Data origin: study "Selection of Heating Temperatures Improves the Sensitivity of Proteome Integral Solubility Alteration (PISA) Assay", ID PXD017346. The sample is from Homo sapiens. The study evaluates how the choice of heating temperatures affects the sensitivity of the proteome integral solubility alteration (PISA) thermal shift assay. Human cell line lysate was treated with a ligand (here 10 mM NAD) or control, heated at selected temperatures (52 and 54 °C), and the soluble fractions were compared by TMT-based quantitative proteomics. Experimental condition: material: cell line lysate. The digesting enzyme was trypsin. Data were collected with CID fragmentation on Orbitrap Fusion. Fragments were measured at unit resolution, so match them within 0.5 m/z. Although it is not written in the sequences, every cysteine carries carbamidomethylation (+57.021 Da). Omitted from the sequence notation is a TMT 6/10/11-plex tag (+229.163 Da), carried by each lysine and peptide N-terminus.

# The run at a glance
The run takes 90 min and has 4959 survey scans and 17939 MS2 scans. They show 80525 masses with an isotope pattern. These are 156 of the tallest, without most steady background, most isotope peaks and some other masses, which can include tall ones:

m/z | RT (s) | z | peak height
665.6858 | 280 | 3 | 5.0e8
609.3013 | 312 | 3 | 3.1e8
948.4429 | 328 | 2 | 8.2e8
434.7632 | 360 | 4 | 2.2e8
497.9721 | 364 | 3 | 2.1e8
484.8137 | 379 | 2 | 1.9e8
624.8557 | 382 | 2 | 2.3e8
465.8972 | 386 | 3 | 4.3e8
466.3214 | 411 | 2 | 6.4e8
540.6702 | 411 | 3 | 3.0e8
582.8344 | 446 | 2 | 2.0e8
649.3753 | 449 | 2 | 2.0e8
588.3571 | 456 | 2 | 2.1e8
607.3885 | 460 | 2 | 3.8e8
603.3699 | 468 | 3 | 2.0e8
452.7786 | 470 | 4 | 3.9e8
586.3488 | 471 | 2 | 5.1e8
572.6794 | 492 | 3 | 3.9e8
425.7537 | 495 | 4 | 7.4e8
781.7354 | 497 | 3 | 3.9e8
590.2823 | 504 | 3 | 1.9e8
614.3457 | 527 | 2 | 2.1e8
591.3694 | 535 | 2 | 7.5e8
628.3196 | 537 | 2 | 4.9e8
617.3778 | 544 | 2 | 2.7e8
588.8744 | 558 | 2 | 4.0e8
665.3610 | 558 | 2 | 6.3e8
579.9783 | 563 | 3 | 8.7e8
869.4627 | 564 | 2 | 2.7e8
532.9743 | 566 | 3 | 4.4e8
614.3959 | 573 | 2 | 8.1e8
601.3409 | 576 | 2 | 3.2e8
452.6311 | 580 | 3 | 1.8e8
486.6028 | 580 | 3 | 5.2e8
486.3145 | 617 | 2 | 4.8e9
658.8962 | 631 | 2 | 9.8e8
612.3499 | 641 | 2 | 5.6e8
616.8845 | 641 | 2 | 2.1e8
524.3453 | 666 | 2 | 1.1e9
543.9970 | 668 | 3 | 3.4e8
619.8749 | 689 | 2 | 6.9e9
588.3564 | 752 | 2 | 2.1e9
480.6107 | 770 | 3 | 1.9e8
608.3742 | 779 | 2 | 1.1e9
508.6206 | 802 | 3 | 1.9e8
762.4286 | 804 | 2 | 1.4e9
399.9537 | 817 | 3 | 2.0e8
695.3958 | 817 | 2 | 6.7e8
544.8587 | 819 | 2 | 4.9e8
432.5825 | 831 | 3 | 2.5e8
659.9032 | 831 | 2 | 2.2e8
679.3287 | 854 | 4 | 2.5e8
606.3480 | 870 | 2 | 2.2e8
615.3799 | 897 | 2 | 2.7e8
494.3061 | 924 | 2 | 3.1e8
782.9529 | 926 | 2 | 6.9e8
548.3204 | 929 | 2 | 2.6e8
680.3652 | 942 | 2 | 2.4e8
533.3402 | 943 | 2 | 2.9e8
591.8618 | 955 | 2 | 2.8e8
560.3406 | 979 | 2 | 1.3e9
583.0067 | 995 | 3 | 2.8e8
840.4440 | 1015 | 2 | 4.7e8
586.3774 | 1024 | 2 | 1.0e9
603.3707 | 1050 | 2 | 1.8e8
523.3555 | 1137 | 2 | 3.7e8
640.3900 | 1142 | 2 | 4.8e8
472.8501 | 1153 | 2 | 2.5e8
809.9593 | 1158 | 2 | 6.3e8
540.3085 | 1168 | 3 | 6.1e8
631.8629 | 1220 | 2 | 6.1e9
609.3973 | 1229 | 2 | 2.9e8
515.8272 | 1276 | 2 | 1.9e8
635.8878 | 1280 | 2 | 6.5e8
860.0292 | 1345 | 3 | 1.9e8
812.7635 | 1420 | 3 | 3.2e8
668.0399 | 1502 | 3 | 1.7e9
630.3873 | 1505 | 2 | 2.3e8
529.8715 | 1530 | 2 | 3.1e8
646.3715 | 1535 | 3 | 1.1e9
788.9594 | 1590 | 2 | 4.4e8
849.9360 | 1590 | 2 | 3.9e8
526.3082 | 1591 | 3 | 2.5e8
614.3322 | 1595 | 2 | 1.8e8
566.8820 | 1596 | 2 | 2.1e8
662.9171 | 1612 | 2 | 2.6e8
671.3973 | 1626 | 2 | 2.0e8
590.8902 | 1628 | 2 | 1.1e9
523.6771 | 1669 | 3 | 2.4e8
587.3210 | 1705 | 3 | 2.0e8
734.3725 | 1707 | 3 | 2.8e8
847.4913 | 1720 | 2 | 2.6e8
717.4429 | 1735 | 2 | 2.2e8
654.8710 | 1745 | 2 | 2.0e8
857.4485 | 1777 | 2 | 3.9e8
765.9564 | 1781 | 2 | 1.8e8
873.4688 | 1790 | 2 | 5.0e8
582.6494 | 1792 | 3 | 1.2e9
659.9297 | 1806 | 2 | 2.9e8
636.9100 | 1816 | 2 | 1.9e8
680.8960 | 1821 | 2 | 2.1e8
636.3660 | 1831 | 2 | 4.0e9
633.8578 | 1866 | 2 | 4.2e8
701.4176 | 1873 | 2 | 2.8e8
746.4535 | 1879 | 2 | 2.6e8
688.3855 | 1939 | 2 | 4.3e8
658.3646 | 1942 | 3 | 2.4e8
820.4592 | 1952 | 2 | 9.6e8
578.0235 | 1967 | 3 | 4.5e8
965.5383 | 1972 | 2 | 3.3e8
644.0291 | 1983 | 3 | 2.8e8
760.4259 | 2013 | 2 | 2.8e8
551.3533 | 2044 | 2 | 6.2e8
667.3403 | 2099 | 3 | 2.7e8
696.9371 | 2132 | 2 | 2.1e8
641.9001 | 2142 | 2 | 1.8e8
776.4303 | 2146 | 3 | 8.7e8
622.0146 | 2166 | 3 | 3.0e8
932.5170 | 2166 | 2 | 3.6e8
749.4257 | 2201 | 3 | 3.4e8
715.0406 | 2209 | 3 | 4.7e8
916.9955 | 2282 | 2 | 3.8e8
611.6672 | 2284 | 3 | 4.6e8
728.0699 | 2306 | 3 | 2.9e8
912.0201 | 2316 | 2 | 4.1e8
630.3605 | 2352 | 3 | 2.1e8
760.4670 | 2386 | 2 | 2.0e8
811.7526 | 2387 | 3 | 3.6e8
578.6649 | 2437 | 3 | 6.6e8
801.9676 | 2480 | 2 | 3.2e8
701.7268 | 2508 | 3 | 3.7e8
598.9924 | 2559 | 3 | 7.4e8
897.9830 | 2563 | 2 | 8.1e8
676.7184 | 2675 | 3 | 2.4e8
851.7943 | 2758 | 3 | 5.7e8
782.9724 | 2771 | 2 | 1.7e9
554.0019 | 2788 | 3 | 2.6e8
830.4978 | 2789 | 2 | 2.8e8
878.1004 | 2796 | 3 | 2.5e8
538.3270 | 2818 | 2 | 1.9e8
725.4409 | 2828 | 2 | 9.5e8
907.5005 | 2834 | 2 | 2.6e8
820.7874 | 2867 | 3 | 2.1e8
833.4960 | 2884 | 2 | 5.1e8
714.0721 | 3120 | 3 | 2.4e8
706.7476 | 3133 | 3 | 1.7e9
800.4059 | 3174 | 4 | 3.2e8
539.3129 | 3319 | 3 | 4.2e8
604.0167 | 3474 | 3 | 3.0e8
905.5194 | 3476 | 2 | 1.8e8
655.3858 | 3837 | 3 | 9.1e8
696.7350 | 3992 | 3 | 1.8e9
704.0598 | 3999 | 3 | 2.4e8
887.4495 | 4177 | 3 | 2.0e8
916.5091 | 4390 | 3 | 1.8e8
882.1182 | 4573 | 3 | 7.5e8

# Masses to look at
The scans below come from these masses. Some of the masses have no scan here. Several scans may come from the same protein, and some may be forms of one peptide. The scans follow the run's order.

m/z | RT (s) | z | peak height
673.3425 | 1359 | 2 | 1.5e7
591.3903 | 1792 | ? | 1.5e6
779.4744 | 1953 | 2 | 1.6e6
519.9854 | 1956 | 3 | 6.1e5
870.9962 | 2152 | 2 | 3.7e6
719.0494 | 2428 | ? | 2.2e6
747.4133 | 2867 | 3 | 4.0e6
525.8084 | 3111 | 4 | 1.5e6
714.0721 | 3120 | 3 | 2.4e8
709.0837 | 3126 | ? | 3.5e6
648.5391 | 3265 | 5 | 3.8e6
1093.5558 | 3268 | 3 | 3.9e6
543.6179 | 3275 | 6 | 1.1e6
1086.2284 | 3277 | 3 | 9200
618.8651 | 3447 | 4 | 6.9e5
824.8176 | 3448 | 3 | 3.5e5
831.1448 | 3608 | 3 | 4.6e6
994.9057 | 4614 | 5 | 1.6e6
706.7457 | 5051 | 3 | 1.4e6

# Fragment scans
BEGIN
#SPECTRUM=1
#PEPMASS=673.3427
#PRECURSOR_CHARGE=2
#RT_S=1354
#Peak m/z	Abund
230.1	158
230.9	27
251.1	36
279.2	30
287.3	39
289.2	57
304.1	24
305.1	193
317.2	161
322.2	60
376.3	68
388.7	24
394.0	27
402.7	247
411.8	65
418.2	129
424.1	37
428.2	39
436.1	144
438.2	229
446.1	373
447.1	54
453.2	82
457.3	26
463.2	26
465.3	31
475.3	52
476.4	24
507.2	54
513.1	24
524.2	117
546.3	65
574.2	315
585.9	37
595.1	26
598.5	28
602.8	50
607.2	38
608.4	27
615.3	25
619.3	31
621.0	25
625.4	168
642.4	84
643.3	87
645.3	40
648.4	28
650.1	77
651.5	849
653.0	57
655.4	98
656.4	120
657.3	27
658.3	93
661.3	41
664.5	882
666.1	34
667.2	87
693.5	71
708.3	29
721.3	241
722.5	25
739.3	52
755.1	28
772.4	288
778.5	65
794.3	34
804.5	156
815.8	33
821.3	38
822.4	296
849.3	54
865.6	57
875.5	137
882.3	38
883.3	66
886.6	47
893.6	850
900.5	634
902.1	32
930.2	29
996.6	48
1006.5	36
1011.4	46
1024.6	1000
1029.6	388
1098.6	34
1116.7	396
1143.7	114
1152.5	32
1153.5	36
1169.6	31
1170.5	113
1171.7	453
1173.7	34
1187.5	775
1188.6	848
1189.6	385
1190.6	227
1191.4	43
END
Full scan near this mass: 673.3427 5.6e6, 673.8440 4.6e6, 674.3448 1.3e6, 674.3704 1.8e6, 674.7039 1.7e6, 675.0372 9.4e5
Identified fragments: 322.2: y2 +FR | 453.2: y3 +M | 524.2: y4 +A | 625.4: y5 +T | 772.4: y6 +F | 900.5: y7 +Q | 1029.6: y8 +E | 317.2: b1 +S | 446.1: b2 +E | 574.2: b3 +Q | 721.3: b4 +F | 822.4: b5 +T | 893.6: b6 +A | 1024.6: b7 +M | 1171.7: b8 +F | 305.1: y2-17 | 436.1: y3-17 | 507.2: y4-17 | 428.2: b2-18 | 804.5: b5-18 | 875.5: b6-18 | 1006.5: b7-18 | 289.2: a1 | 418.2: a2 | 546.3: a3 | 1143.7: a8 | 664.5: prec-18^2 | 447.1: b2 isotope | 722.5: b4 isotope
Best hit: SEQFTAMFR
ID confidence: near certain
Next best: n/a
From: Tubulin beta chain (TUBB, P07437) (or a close relative)

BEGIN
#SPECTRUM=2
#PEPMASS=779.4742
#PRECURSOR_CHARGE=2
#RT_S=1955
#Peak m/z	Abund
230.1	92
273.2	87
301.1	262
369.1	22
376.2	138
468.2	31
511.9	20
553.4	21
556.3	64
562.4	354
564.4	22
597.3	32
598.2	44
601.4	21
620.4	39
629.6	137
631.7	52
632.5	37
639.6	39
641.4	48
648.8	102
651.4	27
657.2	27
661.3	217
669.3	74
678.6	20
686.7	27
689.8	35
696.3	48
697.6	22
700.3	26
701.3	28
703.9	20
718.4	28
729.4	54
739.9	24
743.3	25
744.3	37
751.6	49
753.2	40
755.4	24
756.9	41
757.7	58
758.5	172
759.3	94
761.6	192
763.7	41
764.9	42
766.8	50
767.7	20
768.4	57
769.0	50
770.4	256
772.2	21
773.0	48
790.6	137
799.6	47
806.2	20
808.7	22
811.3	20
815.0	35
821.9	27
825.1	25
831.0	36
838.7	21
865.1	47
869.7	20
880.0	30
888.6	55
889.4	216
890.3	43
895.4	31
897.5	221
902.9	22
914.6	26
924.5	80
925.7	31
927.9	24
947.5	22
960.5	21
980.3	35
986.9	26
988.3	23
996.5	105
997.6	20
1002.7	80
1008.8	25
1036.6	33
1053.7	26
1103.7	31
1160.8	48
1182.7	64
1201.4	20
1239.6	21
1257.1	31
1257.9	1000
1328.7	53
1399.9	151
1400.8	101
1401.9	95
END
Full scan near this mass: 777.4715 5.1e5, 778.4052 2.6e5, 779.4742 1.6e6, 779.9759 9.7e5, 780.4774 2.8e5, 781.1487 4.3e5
Identified fragments: 376.2: y1 +K | 562.4: y2 +W | 661.3: y3 +V | 790.6: y4 +E | 889.4: y5 +V | 1002.7: y6 +I | 1103.7: y7 +T | 1160.8: y8 +G | 1257.9: y9 +P | 629.6: y9^2 | 301.1: b1 +A | 556.3: b4 +PGT | 669.3: b5 +I | 768.4: b6 +V | 897.5: b7 +E | 996.5: b8 +V | 1182.7: b9 +W | 651.4: b5-18 | 273.2: a1 | 770.4: prec-18^2 | 890.3: y5 isotope | 997.6: b8 isotope
Best hit: APGTIVEVWK
ID confidence: near certain
Next best: n/a
From: Beta-hexosaminidase subunit beta (HEXB, P07686)

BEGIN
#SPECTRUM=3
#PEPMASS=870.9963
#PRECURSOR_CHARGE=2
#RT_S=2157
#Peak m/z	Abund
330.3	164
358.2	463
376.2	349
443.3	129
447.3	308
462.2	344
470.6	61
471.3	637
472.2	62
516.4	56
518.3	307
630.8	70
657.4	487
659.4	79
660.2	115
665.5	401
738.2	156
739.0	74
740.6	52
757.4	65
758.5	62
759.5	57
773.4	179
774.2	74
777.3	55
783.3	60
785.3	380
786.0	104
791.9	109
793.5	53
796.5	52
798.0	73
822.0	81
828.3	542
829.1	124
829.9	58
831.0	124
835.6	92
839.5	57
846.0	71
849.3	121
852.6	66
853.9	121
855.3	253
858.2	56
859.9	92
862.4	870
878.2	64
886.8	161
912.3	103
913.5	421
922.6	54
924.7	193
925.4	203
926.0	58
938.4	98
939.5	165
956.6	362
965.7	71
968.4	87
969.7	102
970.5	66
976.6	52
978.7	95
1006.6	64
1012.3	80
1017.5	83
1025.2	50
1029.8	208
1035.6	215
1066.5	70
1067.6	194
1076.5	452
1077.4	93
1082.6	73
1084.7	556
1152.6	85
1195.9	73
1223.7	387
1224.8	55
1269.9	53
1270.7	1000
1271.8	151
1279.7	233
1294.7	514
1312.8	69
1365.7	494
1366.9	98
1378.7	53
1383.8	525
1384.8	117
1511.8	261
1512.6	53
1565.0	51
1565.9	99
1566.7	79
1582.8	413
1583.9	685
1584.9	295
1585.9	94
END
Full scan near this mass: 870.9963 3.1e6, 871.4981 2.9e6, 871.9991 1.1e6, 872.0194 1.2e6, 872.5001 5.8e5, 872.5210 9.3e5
Identified fragments: 376.2: y1 +K | 447.3: y2 +A | 518.3: y3 +A | 665.5: y4 +F | 828.3: y5 +Y | 956.6: y6 +Q | 1084.7: y7 +Q | 1270.7: y8 +W | 1383.8: y9 +I | 358.2: b1 +Q | 471.3: b2 +I | 657.4: b3 +W | 785.3: b4 +Q | 913.5: b5 +Q | 1076.5: b6 +Y | 1223.7: b7 +F | 1294.7: b8 +A | 1365.7: b9 +A | 939.5: y6-17 | 1067.6: y7-17 | 330.3: a1 | 443.3: a2 | 757.4: a4 | 862.4: prec-18^2 | 472.2: b2 isotope | 829.1: y5 isotope | 1077.4: b6 isotope | 1224.8: b7 isotope | 1271.8: y8 isotope | 1366.9: b9 isotope | 1384.8: y9 isotope
Best hit: QIWQQYFAAK
ID confidence: near certain
Next best: n/a
From: ATP synthase mitochondrial F1 complex assembly factor 1 (ATPAF1, Q5TC12)

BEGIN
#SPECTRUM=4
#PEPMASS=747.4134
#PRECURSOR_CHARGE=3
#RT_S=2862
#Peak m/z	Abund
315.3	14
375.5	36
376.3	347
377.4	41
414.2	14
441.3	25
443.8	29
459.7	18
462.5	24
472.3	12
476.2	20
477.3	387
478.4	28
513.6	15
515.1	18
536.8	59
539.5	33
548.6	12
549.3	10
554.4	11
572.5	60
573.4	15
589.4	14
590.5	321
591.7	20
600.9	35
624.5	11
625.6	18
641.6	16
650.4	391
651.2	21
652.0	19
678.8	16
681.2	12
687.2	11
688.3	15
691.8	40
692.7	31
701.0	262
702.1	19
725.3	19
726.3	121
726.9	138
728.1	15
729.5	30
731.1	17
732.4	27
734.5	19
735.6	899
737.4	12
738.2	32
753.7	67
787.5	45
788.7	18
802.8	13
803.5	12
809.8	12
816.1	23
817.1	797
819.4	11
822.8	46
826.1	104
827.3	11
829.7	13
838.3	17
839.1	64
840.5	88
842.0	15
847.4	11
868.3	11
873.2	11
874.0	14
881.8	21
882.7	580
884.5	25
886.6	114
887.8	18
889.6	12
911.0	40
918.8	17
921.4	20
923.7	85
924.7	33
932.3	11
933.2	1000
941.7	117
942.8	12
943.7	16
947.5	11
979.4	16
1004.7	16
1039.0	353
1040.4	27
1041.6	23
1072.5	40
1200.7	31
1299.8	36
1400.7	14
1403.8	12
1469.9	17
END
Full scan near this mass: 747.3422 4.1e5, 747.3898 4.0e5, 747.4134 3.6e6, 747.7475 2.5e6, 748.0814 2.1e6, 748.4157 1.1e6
Identified fragments: 376.3: y1 +K | 477.3: y2 +T | 590.5: y3 +L | 840.5: y5 +SY | 941.7: y6 +T | 726.9: y11^2 | 462.5: b2 +MT | 787.5: b5 +PEV | 886.6: b6 +V | 1072.5: b8 +GE | 536.8: b8^2 | 1200.7: b9 +Q | 600.9: b9^2 | 1299.8: b10 +V | 650.4: b10^2 | 701.0: b11^2 +T | 826.1: b13^2 +SY | 882.7: b14^2 +L | 933.2: b15^2 +T | 572.5: y3-18 | 735.6: b12-18^2 | 817.1: b13-18^2 | 923.7: y6-18 or b15-18^2 | 478.4: y2 isotope | 573.4: y3-18 isotope | 591.7: y3 isotope | 942.8: y6 isotope
Best hit: MTPEVVGEQVTSYLTK
ID confidence: near certain
Next best: n/a
From: Cytosolic non-specific dipeptidase (CNDP2, Q96KP4)

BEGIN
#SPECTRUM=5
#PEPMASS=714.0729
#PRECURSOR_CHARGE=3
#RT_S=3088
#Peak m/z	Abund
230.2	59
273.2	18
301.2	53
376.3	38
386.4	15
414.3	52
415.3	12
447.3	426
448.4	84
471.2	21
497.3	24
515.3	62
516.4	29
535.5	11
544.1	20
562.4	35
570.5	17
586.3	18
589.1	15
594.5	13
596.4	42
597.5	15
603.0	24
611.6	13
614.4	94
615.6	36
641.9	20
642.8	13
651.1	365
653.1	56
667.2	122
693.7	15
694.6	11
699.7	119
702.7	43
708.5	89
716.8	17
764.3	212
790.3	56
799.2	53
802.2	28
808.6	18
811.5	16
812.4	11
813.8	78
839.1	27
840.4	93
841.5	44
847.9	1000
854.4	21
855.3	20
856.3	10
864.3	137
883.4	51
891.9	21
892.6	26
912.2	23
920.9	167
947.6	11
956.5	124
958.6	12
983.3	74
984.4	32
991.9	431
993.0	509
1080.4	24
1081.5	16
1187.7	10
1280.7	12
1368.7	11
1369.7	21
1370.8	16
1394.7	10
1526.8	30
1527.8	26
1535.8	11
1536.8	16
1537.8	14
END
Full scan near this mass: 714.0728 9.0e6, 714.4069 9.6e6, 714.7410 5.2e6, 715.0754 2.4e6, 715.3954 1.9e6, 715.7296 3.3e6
Identified fragments: none
Best hit: unknown

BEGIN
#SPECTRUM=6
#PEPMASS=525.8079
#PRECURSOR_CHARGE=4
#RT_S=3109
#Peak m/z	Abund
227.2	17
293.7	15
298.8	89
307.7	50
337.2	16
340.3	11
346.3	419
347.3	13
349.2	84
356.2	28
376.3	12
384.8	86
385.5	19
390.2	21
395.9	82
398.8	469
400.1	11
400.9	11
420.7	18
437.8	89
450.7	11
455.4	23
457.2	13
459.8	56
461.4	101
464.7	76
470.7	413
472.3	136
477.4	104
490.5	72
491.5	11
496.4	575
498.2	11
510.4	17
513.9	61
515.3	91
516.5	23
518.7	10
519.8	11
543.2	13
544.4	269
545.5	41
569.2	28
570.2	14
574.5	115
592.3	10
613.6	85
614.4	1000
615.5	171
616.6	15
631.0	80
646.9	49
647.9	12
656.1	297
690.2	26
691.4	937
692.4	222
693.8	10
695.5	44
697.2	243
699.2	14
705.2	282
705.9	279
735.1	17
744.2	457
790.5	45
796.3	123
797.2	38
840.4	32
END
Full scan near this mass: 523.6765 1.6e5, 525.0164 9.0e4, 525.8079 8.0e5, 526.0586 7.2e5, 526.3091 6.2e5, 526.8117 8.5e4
Identified fragments: 544.4: y3 +D(-h2o)AK | 691.4: y4 +F | 346.3: y4^2 | 790.5: y5 +V | 395.9: y5^2 | 459.8: y6^2 +Q | 574.5: y8^2 +TQ | 631.0: y9^2 +L | 695.5: y10^2 +E | 744.2: y11^2 +P | 515.3: b3 +ALT | 614.4: b4 +V | 840.4: b6 +PE | 477.4: b7^2 +L | 656.1: b10^2 +TQQ | 705.2: b11^2 +V | 646.9: b10-18^2 | 545.5: y3 isotope | 615.5: b4 isotope | 692.4: y4 isotope
Best hit: ALTVPELTQQVFD(-h2o)AK
ID confidence: very likely
Next best: n/a
From: Tubulin beta chain (TUBB, P07437)

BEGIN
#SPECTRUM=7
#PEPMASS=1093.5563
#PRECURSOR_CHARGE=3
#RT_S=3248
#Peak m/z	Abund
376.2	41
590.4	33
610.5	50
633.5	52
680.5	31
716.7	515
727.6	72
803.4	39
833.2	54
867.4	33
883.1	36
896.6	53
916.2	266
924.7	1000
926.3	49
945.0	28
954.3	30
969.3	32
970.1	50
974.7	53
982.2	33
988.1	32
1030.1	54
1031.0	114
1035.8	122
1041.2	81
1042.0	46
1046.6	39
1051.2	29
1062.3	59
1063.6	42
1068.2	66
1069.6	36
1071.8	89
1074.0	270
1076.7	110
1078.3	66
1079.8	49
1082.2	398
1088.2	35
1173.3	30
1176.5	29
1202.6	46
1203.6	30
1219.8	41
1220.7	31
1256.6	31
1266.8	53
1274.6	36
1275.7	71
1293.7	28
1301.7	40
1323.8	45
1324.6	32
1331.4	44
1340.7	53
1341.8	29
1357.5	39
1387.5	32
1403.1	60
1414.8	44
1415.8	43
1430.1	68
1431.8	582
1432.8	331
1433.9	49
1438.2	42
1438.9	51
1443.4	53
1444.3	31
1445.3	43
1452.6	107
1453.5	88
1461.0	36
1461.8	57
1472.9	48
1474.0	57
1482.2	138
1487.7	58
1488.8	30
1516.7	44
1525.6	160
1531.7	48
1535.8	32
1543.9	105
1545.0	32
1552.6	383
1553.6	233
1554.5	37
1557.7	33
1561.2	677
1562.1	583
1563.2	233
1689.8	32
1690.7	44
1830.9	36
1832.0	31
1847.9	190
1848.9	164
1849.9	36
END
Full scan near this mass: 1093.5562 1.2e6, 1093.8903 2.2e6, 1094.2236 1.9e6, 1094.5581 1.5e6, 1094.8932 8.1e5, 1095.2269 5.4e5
Identified fragments: none
Best hit: no reliable match

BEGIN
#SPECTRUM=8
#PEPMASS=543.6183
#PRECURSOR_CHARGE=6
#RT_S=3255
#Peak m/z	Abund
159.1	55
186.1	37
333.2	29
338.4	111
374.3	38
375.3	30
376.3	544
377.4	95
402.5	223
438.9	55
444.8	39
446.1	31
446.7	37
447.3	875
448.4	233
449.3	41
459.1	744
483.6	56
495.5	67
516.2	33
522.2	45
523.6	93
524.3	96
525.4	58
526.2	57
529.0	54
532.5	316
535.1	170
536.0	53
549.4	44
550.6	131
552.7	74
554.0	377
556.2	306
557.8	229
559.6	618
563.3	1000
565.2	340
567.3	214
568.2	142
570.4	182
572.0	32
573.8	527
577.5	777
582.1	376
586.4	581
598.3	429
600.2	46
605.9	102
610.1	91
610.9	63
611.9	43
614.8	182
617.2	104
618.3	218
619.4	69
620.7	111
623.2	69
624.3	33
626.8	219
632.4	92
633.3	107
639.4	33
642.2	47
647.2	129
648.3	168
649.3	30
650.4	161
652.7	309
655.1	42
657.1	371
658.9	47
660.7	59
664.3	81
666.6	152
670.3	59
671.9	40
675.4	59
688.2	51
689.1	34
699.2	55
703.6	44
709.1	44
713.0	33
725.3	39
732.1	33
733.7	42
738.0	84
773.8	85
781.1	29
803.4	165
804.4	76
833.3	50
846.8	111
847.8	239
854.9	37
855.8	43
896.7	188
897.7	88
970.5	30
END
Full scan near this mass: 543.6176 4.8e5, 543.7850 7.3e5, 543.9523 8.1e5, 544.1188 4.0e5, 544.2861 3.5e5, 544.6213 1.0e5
Identified fragments: 376.3: y1 +K | 447.3: y2 +A | 633.3: y3 +W | 567.3: y9^2 | 618.3: b4 | 675.4: b5 +G | 803.4: b6 +Q | 896.7: b14^2 | 159.1: imm W | 377.4: y1 isotope | 448.4: y2 isotope | 619.4: b4 isotope | 804.4: b6 isotope
Best hit: SGPFGQIFRPDNFVFGQSGAGNNWAK
ID confidence: near certain
Next best: n/a
From: Tubulin beta chain (TUBB, P07437) (or a close relative)

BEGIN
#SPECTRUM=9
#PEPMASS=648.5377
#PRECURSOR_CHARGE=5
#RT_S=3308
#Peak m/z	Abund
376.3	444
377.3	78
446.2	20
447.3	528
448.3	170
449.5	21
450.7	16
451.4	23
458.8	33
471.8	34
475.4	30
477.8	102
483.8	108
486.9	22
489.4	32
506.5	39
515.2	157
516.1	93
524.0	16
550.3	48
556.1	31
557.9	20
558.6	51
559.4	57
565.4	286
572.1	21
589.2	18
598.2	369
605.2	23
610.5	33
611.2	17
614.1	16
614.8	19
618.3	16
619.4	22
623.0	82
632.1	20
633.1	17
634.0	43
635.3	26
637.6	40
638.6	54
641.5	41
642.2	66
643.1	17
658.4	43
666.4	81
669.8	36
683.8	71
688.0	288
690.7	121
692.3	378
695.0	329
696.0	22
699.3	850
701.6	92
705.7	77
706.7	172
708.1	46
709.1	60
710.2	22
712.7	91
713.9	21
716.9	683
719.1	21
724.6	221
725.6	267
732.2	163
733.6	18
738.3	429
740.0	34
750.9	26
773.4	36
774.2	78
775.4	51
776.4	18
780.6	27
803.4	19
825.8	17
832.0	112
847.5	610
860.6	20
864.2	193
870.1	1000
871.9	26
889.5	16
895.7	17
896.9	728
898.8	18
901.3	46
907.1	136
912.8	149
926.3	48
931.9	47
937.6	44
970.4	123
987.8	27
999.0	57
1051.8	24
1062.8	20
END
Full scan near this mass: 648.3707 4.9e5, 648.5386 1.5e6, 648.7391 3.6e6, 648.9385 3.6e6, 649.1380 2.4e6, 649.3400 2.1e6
Relative to scan 8, the neutral mass is about 18.01 Da lighter. Shared peaks include scan 8's b14^2, y1 and y2.
Identified fragments: 376.3: y1 +K | 447.3: y2 +A | 724.6: y12^2 | 896.9: b14^2 | 970.4: b15^2 +F | 377.3: y1 isotope | 448.3: y2 isotope
Best hit: SGPFGQIFRPDNFVFGQS(-h2o)GAGNNWAK
ID confidence: likely
Next best: n/a
From: Tubulin beta chain (TUBB, P07437) (or a close relative), if the peptide is right

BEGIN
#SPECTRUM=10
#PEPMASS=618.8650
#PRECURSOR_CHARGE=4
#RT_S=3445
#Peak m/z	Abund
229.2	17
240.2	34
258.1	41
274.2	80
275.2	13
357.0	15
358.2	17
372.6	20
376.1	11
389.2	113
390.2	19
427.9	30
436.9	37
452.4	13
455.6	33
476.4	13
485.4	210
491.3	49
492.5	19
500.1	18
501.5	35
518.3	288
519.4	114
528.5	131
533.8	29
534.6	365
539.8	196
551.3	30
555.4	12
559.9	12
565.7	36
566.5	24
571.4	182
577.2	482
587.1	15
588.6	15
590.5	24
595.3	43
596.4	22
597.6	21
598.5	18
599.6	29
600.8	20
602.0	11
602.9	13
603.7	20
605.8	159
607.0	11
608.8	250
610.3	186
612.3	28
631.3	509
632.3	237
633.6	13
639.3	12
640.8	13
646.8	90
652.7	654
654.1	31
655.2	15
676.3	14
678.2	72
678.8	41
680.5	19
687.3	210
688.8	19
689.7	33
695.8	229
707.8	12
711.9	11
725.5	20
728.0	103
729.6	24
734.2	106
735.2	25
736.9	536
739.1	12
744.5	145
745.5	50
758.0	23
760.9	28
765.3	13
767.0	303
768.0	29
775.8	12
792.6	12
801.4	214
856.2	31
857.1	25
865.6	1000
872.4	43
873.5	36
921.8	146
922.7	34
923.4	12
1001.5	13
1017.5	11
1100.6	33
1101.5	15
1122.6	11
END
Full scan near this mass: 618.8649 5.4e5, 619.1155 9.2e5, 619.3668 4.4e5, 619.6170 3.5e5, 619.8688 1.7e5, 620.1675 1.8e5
Identified fragments: 274.2: y2 +VR | 389.2: y3 +D | 518.3: y4 +E | 631.3: y5 +L | 744.5: y6 +I | 872.4: y7 +Q | 436.9: y7^2 | 1100.6: y9 +VE | 734.2: y13^2 | 539.8: b8^2 | 687.3: b11^2 +PPT | 736.9: b12^2 +V | 801.4: b13^2 +E | 921.8: b15^2 +QI | 390.2: y3 isotope | 519.4: y4 isotope | 632.3: y5 isotope | 745.5: y6 isotope | 1101.5: y9 isotope
Best hit: VLLPTRPAPPTVEQILEDVR
ID confidence: near certain
Next best: n/a
From: UPF0449 protein C19orf25 (C19orf25, Q9UFG5)

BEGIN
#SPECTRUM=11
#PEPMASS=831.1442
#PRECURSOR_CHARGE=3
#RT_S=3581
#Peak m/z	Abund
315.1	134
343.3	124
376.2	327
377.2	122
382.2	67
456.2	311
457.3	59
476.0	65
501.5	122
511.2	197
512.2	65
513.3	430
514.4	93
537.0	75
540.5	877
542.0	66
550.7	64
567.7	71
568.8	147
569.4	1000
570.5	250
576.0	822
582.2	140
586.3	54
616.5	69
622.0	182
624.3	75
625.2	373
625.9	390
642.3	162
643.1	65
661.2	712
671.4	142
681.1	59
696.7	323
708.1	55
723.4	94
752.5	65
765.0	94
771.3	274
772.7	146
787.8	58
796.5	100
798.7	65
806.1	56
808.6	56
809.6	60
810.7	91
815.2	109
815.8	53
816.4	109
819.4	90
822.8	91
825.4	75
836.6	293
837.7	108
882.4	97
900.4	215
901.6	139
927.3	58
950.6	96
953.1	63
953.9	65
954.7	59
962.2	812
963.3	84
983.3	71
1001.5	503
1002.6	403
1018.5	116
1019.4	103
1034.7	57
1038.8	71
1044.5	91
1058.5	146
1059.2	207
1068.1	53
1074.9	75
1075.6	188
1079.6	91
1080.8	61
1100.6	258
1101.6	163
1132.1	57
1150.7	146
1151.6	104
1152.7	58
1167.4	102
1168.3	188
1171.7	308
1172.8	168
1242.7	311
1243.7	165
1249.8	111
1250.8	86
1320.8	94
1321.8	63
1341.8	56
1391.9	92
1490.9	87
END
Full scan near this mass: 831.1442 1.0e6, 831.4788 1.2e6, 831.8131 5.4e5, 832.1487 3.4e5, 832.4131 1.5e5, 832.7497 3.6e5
Identified fragments: 376.2: y1 +K | 513.3: y2 +H | 642.3: y3 +E | 900.4: y5 +EE | 1001.5: y6 +T | 501.5: y6^2 | 1100.6: y7 +V | 1171.7: y8 +A | 586.3: y8^2 | 1242.7: y9 +A | 622.0: y9^2 | 1341.8: y10 +V | 671.4: y10^2 | 962.2: y16^2 | 1018.5: y17^2 +I | 343.3: b1 +I | 456.2: b2 +L | 569.4: b3 +I | 723.4: b5 +PG | 836.6: b6 +I | 950.6: b7 +N | 1079.6: b8 +E | 540.5: b8^2 | 1150.7: b9 +A | 576.0: b9^2 | 1249.8: b10 +V | 625.9: b10^2 | 1320.8: b11 +A | 661.2: b11^2 | 1391.9: b12 +A | 696.7: b12^2 | 1490.9: b13 +V | 796.5: b14^2 +T | 1058.5: b18^2 | 819.4: y13-18^2 | 953.1: y16-18^2 | 616.5: b10-18^2 | 808.6: a6 | 771.3: y12^2 or y4 | 457.3: b2 isotope | 514.4: y2 isotope | 570.5: b3 isotope | 643.1: y3 isotope | 837.7: b6 isotope | 1002.6: y6 isotope | 1080.8: b8 isotope | 1101.6: y7 isotope | 1151.6: b9 isotope | 1172.8: y8 isotope | 1243.7: y9 isotope | 1250.8: b10 isotope | 1321.8: b11 isotope
Best hit: ILIPGINEAVAAVTEEEHK
ID confidence: near certain
Next best: n/a
From: Cytosolic non-specific dipeptidase (CNDP2, Q96KP4)

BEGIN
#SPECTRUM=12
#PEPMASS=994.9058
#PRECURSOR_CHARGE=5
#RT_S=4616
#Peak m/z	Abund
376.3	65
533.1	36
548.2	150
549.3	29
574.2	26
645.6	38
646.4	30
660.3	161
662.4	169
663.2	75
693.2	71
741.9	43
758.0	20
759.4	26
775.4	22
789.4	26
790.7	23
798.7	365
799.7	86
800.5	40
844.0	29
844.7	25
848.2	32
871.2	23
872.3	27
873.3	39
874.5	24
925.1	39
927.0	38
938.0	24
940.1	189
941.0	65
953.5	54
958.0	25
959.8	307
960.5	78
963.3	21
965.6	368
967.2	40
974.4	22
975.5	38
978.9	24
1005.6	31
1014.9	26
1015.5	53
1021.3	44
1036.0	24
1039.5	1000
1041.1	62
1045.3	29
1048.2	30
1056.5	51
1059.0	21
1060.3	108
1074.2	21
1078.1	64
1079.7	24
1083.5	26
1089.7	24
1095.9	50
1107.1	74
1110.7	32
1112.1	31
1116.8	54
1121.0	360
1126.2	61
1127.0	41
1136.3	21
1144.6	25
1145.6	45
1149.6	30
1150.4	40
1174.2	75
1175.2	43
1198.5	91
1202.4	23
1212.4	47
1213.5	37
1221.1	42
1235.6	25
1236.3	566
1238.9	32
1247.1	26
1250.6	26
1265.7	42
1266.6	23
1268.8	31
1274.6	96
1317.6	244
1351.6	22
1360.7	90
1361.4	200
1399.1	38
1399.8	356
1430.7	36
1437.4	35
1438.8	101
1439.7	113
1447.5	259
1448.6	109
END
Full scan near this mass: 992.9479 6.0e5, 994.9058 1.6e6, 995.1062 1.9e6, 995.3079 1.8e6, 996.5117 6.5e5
Identified fragments: 376.3: y1 +K | 548.2: y3 +GD | 662.4: y4 +N | 775.4: y5 +L | 1150.4: y8 +EMD | 1265.7: y9 +D | 965.6: y24^3 | 574.2: b3 +DND | 1015.5: b7 | 798.7: b12^2 | 940.1: b14^2 +PW | 1039.5: b16^2 +VV | 1198.5: b30^3 | 1236.3: b31^3 +I | 1274.6: b32^3 +D | 1317.6: b33^3 +E | 1360.7: y10-18 | 1438.8: y24-18^2 | 1361.4: b34^3 or y10-17 | 1447.5: y36^3 or y24^2 | 549.3: y3 isotope | 663.2: y4 isotope | 1266.6: y9 isotope
Best hit: DNDGRLDPQELLPWVVPNN(deam)QGIAQEEALHLIDEMDLNGDK
ID confidence: long shot
Next best: DNDGRLDPQELLPWVVPNNQGIAQEEALHLIDEMDLN(deam)GDK (long shot); DNDGRLDPQELLPWVVPNNQGIAQ(deam)EEALHLIDEMDLNGDK (long shot); DNDGRLDPQELLPWVVPNNQGIAQEEALHLIDEMDLNGDK as its M+1 isotope (long shot)
From: Reticulocalbin-2 (RCN2, Q14257), if the peptide is right

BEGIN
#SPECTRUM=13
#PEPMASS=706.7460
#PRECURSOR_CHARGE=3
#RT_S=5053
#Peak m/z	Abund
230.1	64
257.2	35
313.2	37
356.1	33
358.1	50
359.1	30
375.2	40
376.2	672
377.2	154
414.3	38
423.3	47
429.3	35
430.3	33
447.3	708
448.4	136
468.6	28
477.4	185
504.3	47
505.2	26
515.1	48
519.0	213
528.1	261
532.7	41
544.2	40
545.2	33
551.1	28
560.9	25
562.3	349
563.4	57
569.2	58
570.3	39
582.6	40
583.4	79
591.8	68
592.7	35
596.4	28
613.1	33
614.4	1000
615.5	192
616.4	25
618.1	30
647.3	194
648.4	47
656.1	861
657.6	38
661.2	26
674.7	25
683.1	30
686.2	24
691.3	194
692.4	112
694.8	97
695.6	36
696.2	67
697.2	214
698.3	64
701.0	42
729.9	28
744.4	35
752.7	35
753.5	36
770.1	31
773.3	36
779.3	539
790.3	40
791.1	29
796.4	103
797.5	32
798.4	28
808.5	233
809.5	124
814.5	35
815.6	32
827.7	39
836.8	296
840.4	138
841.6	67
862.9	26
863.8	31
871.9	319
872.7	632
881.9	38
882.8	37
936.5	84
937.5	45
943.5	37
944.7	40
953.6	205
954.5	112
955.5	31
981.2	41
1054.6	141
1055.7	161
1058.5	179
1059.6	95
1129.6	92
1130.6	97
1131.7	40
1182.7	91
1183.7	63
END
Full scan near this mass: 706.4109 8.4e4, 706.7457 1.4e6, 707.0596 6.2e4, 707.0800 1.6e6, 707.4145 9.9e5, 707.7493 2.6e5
Against scan 6, the neutral mass is about 18.01 Da heavier. Shared peaks include that scan's b4, b6, b7^2 and b10^2. Moved by the same mass: scan 6's y3 to 562.3, y5 to 808.5.
Identified fragments: 376.2: y1 +K | 447.3: y2 +A | 562.3: y3 +D | 808.5: y5 +VF | 936.5: y6 +Q | 414.3: b2 +AL | 614.4: b4 +TV | 840.4: b6 +PE | 953.6: b7 +L | 477.4: b7^2 | 1054.6: b8 +T | 528.1: b8^2 | 1182.7: b9 +Q | 656.1: b10^2 +Q | 779.3: b12^2 +VF | 836.8: b13^2 +D | 871.9: b14^2 +A | 429.3: y2-18 | 691.3: y4-18 | 596.4: b4-18 | 519.0: b8-18^2 | 377.2: y1 isotope | 448.4: y2 isotope | 563.4: y3 isotope | 615.5: b4 isotope | 809.5: y5 isotope | 841.6: b6 isotope | 937.5: y6 isotope | 954.5: b7 isotope | 1183.7: b9 isotope
Best hit: ALTVPELTQQVFDAK
ID confidence: near certain
Next best: n/a
From: Tubulin beta chain (TUBB, P07437)

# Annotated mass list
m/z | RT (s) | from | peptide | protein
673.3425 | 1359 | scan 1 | SEQFTAMFR | TUBB (or a close relative)
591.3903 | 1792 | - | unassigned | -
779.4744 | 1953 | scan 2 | APGTIVEVWK | HEXB
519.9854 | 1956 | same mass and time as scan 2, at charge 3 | APGTIVEVWK | HEXB
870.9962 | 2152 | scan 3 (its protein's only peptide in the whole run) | QIWQQYFAAK | ATPAF1 (rests on one peptide)
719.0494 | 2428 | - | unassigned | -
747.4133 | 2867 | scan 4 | MTPEVVGEQVTSYLTK | CNDP2
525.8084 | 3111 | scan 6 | ALTVPELTQQVFD(-h2o)AK | TUBB
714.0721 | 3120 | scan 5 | unassigned | -
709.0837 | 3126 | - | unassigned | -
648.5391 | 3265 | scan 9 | SGPFGQIFRPDNFVFGQS(-h2o)GAGNNWAK (uncertain) | TUBB (or a close relative), if the peptide is right
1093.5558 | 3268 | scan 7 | unassigned | -
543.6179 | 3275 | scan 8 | SGPFGQIFRPDNFVFGQSGAGNNWAK | TUBB (or a close relative)
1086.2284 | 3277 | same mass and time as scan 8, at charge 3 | SGPFGQIFRPDNFVFGQSGAGNNWAK | TUBB (or a close relative)
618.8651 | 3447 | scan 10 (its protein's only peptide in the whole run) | VLLPTRPAPPTVEQILEDVR | C19orf25 (rests on one peptide)
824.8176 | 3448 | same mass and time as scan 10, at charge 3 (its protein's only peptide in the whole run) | VLLPTRPAPPTVEQILEDVR | C19orf25 (rests on one peptide)
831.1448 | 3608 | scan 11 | ILIPGINEAVAAVTEEEHK | CNDP2
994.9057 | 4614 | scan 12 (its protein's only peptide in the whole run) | DNDGRLDPQELLPWVVPNN(deam)QGIAQEEALHLIDEMDLNGDK (only a guess) | RCN2, if the peptide is right (rests on one peptide)
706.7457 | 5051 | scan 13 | ALTVPELTQQVFDAK | TUBB

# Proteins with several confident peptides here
- Scans 1, 6, 8 and 13: 3 peptides of Tubulin beta chain (TUBB, P07437). These scans cover residues 78-103, 283-297 and 382-390 of its 444 residues. 2 of the peptides could also come from a close relative. Scan 9 may belong here too.
- Scans 4 and 11: 2 peptides of Cytosolic non-specific dipeptidase (CNDP2, Q96KP4). These scans cover residues 257-275 and 348-363 of its 475 residues.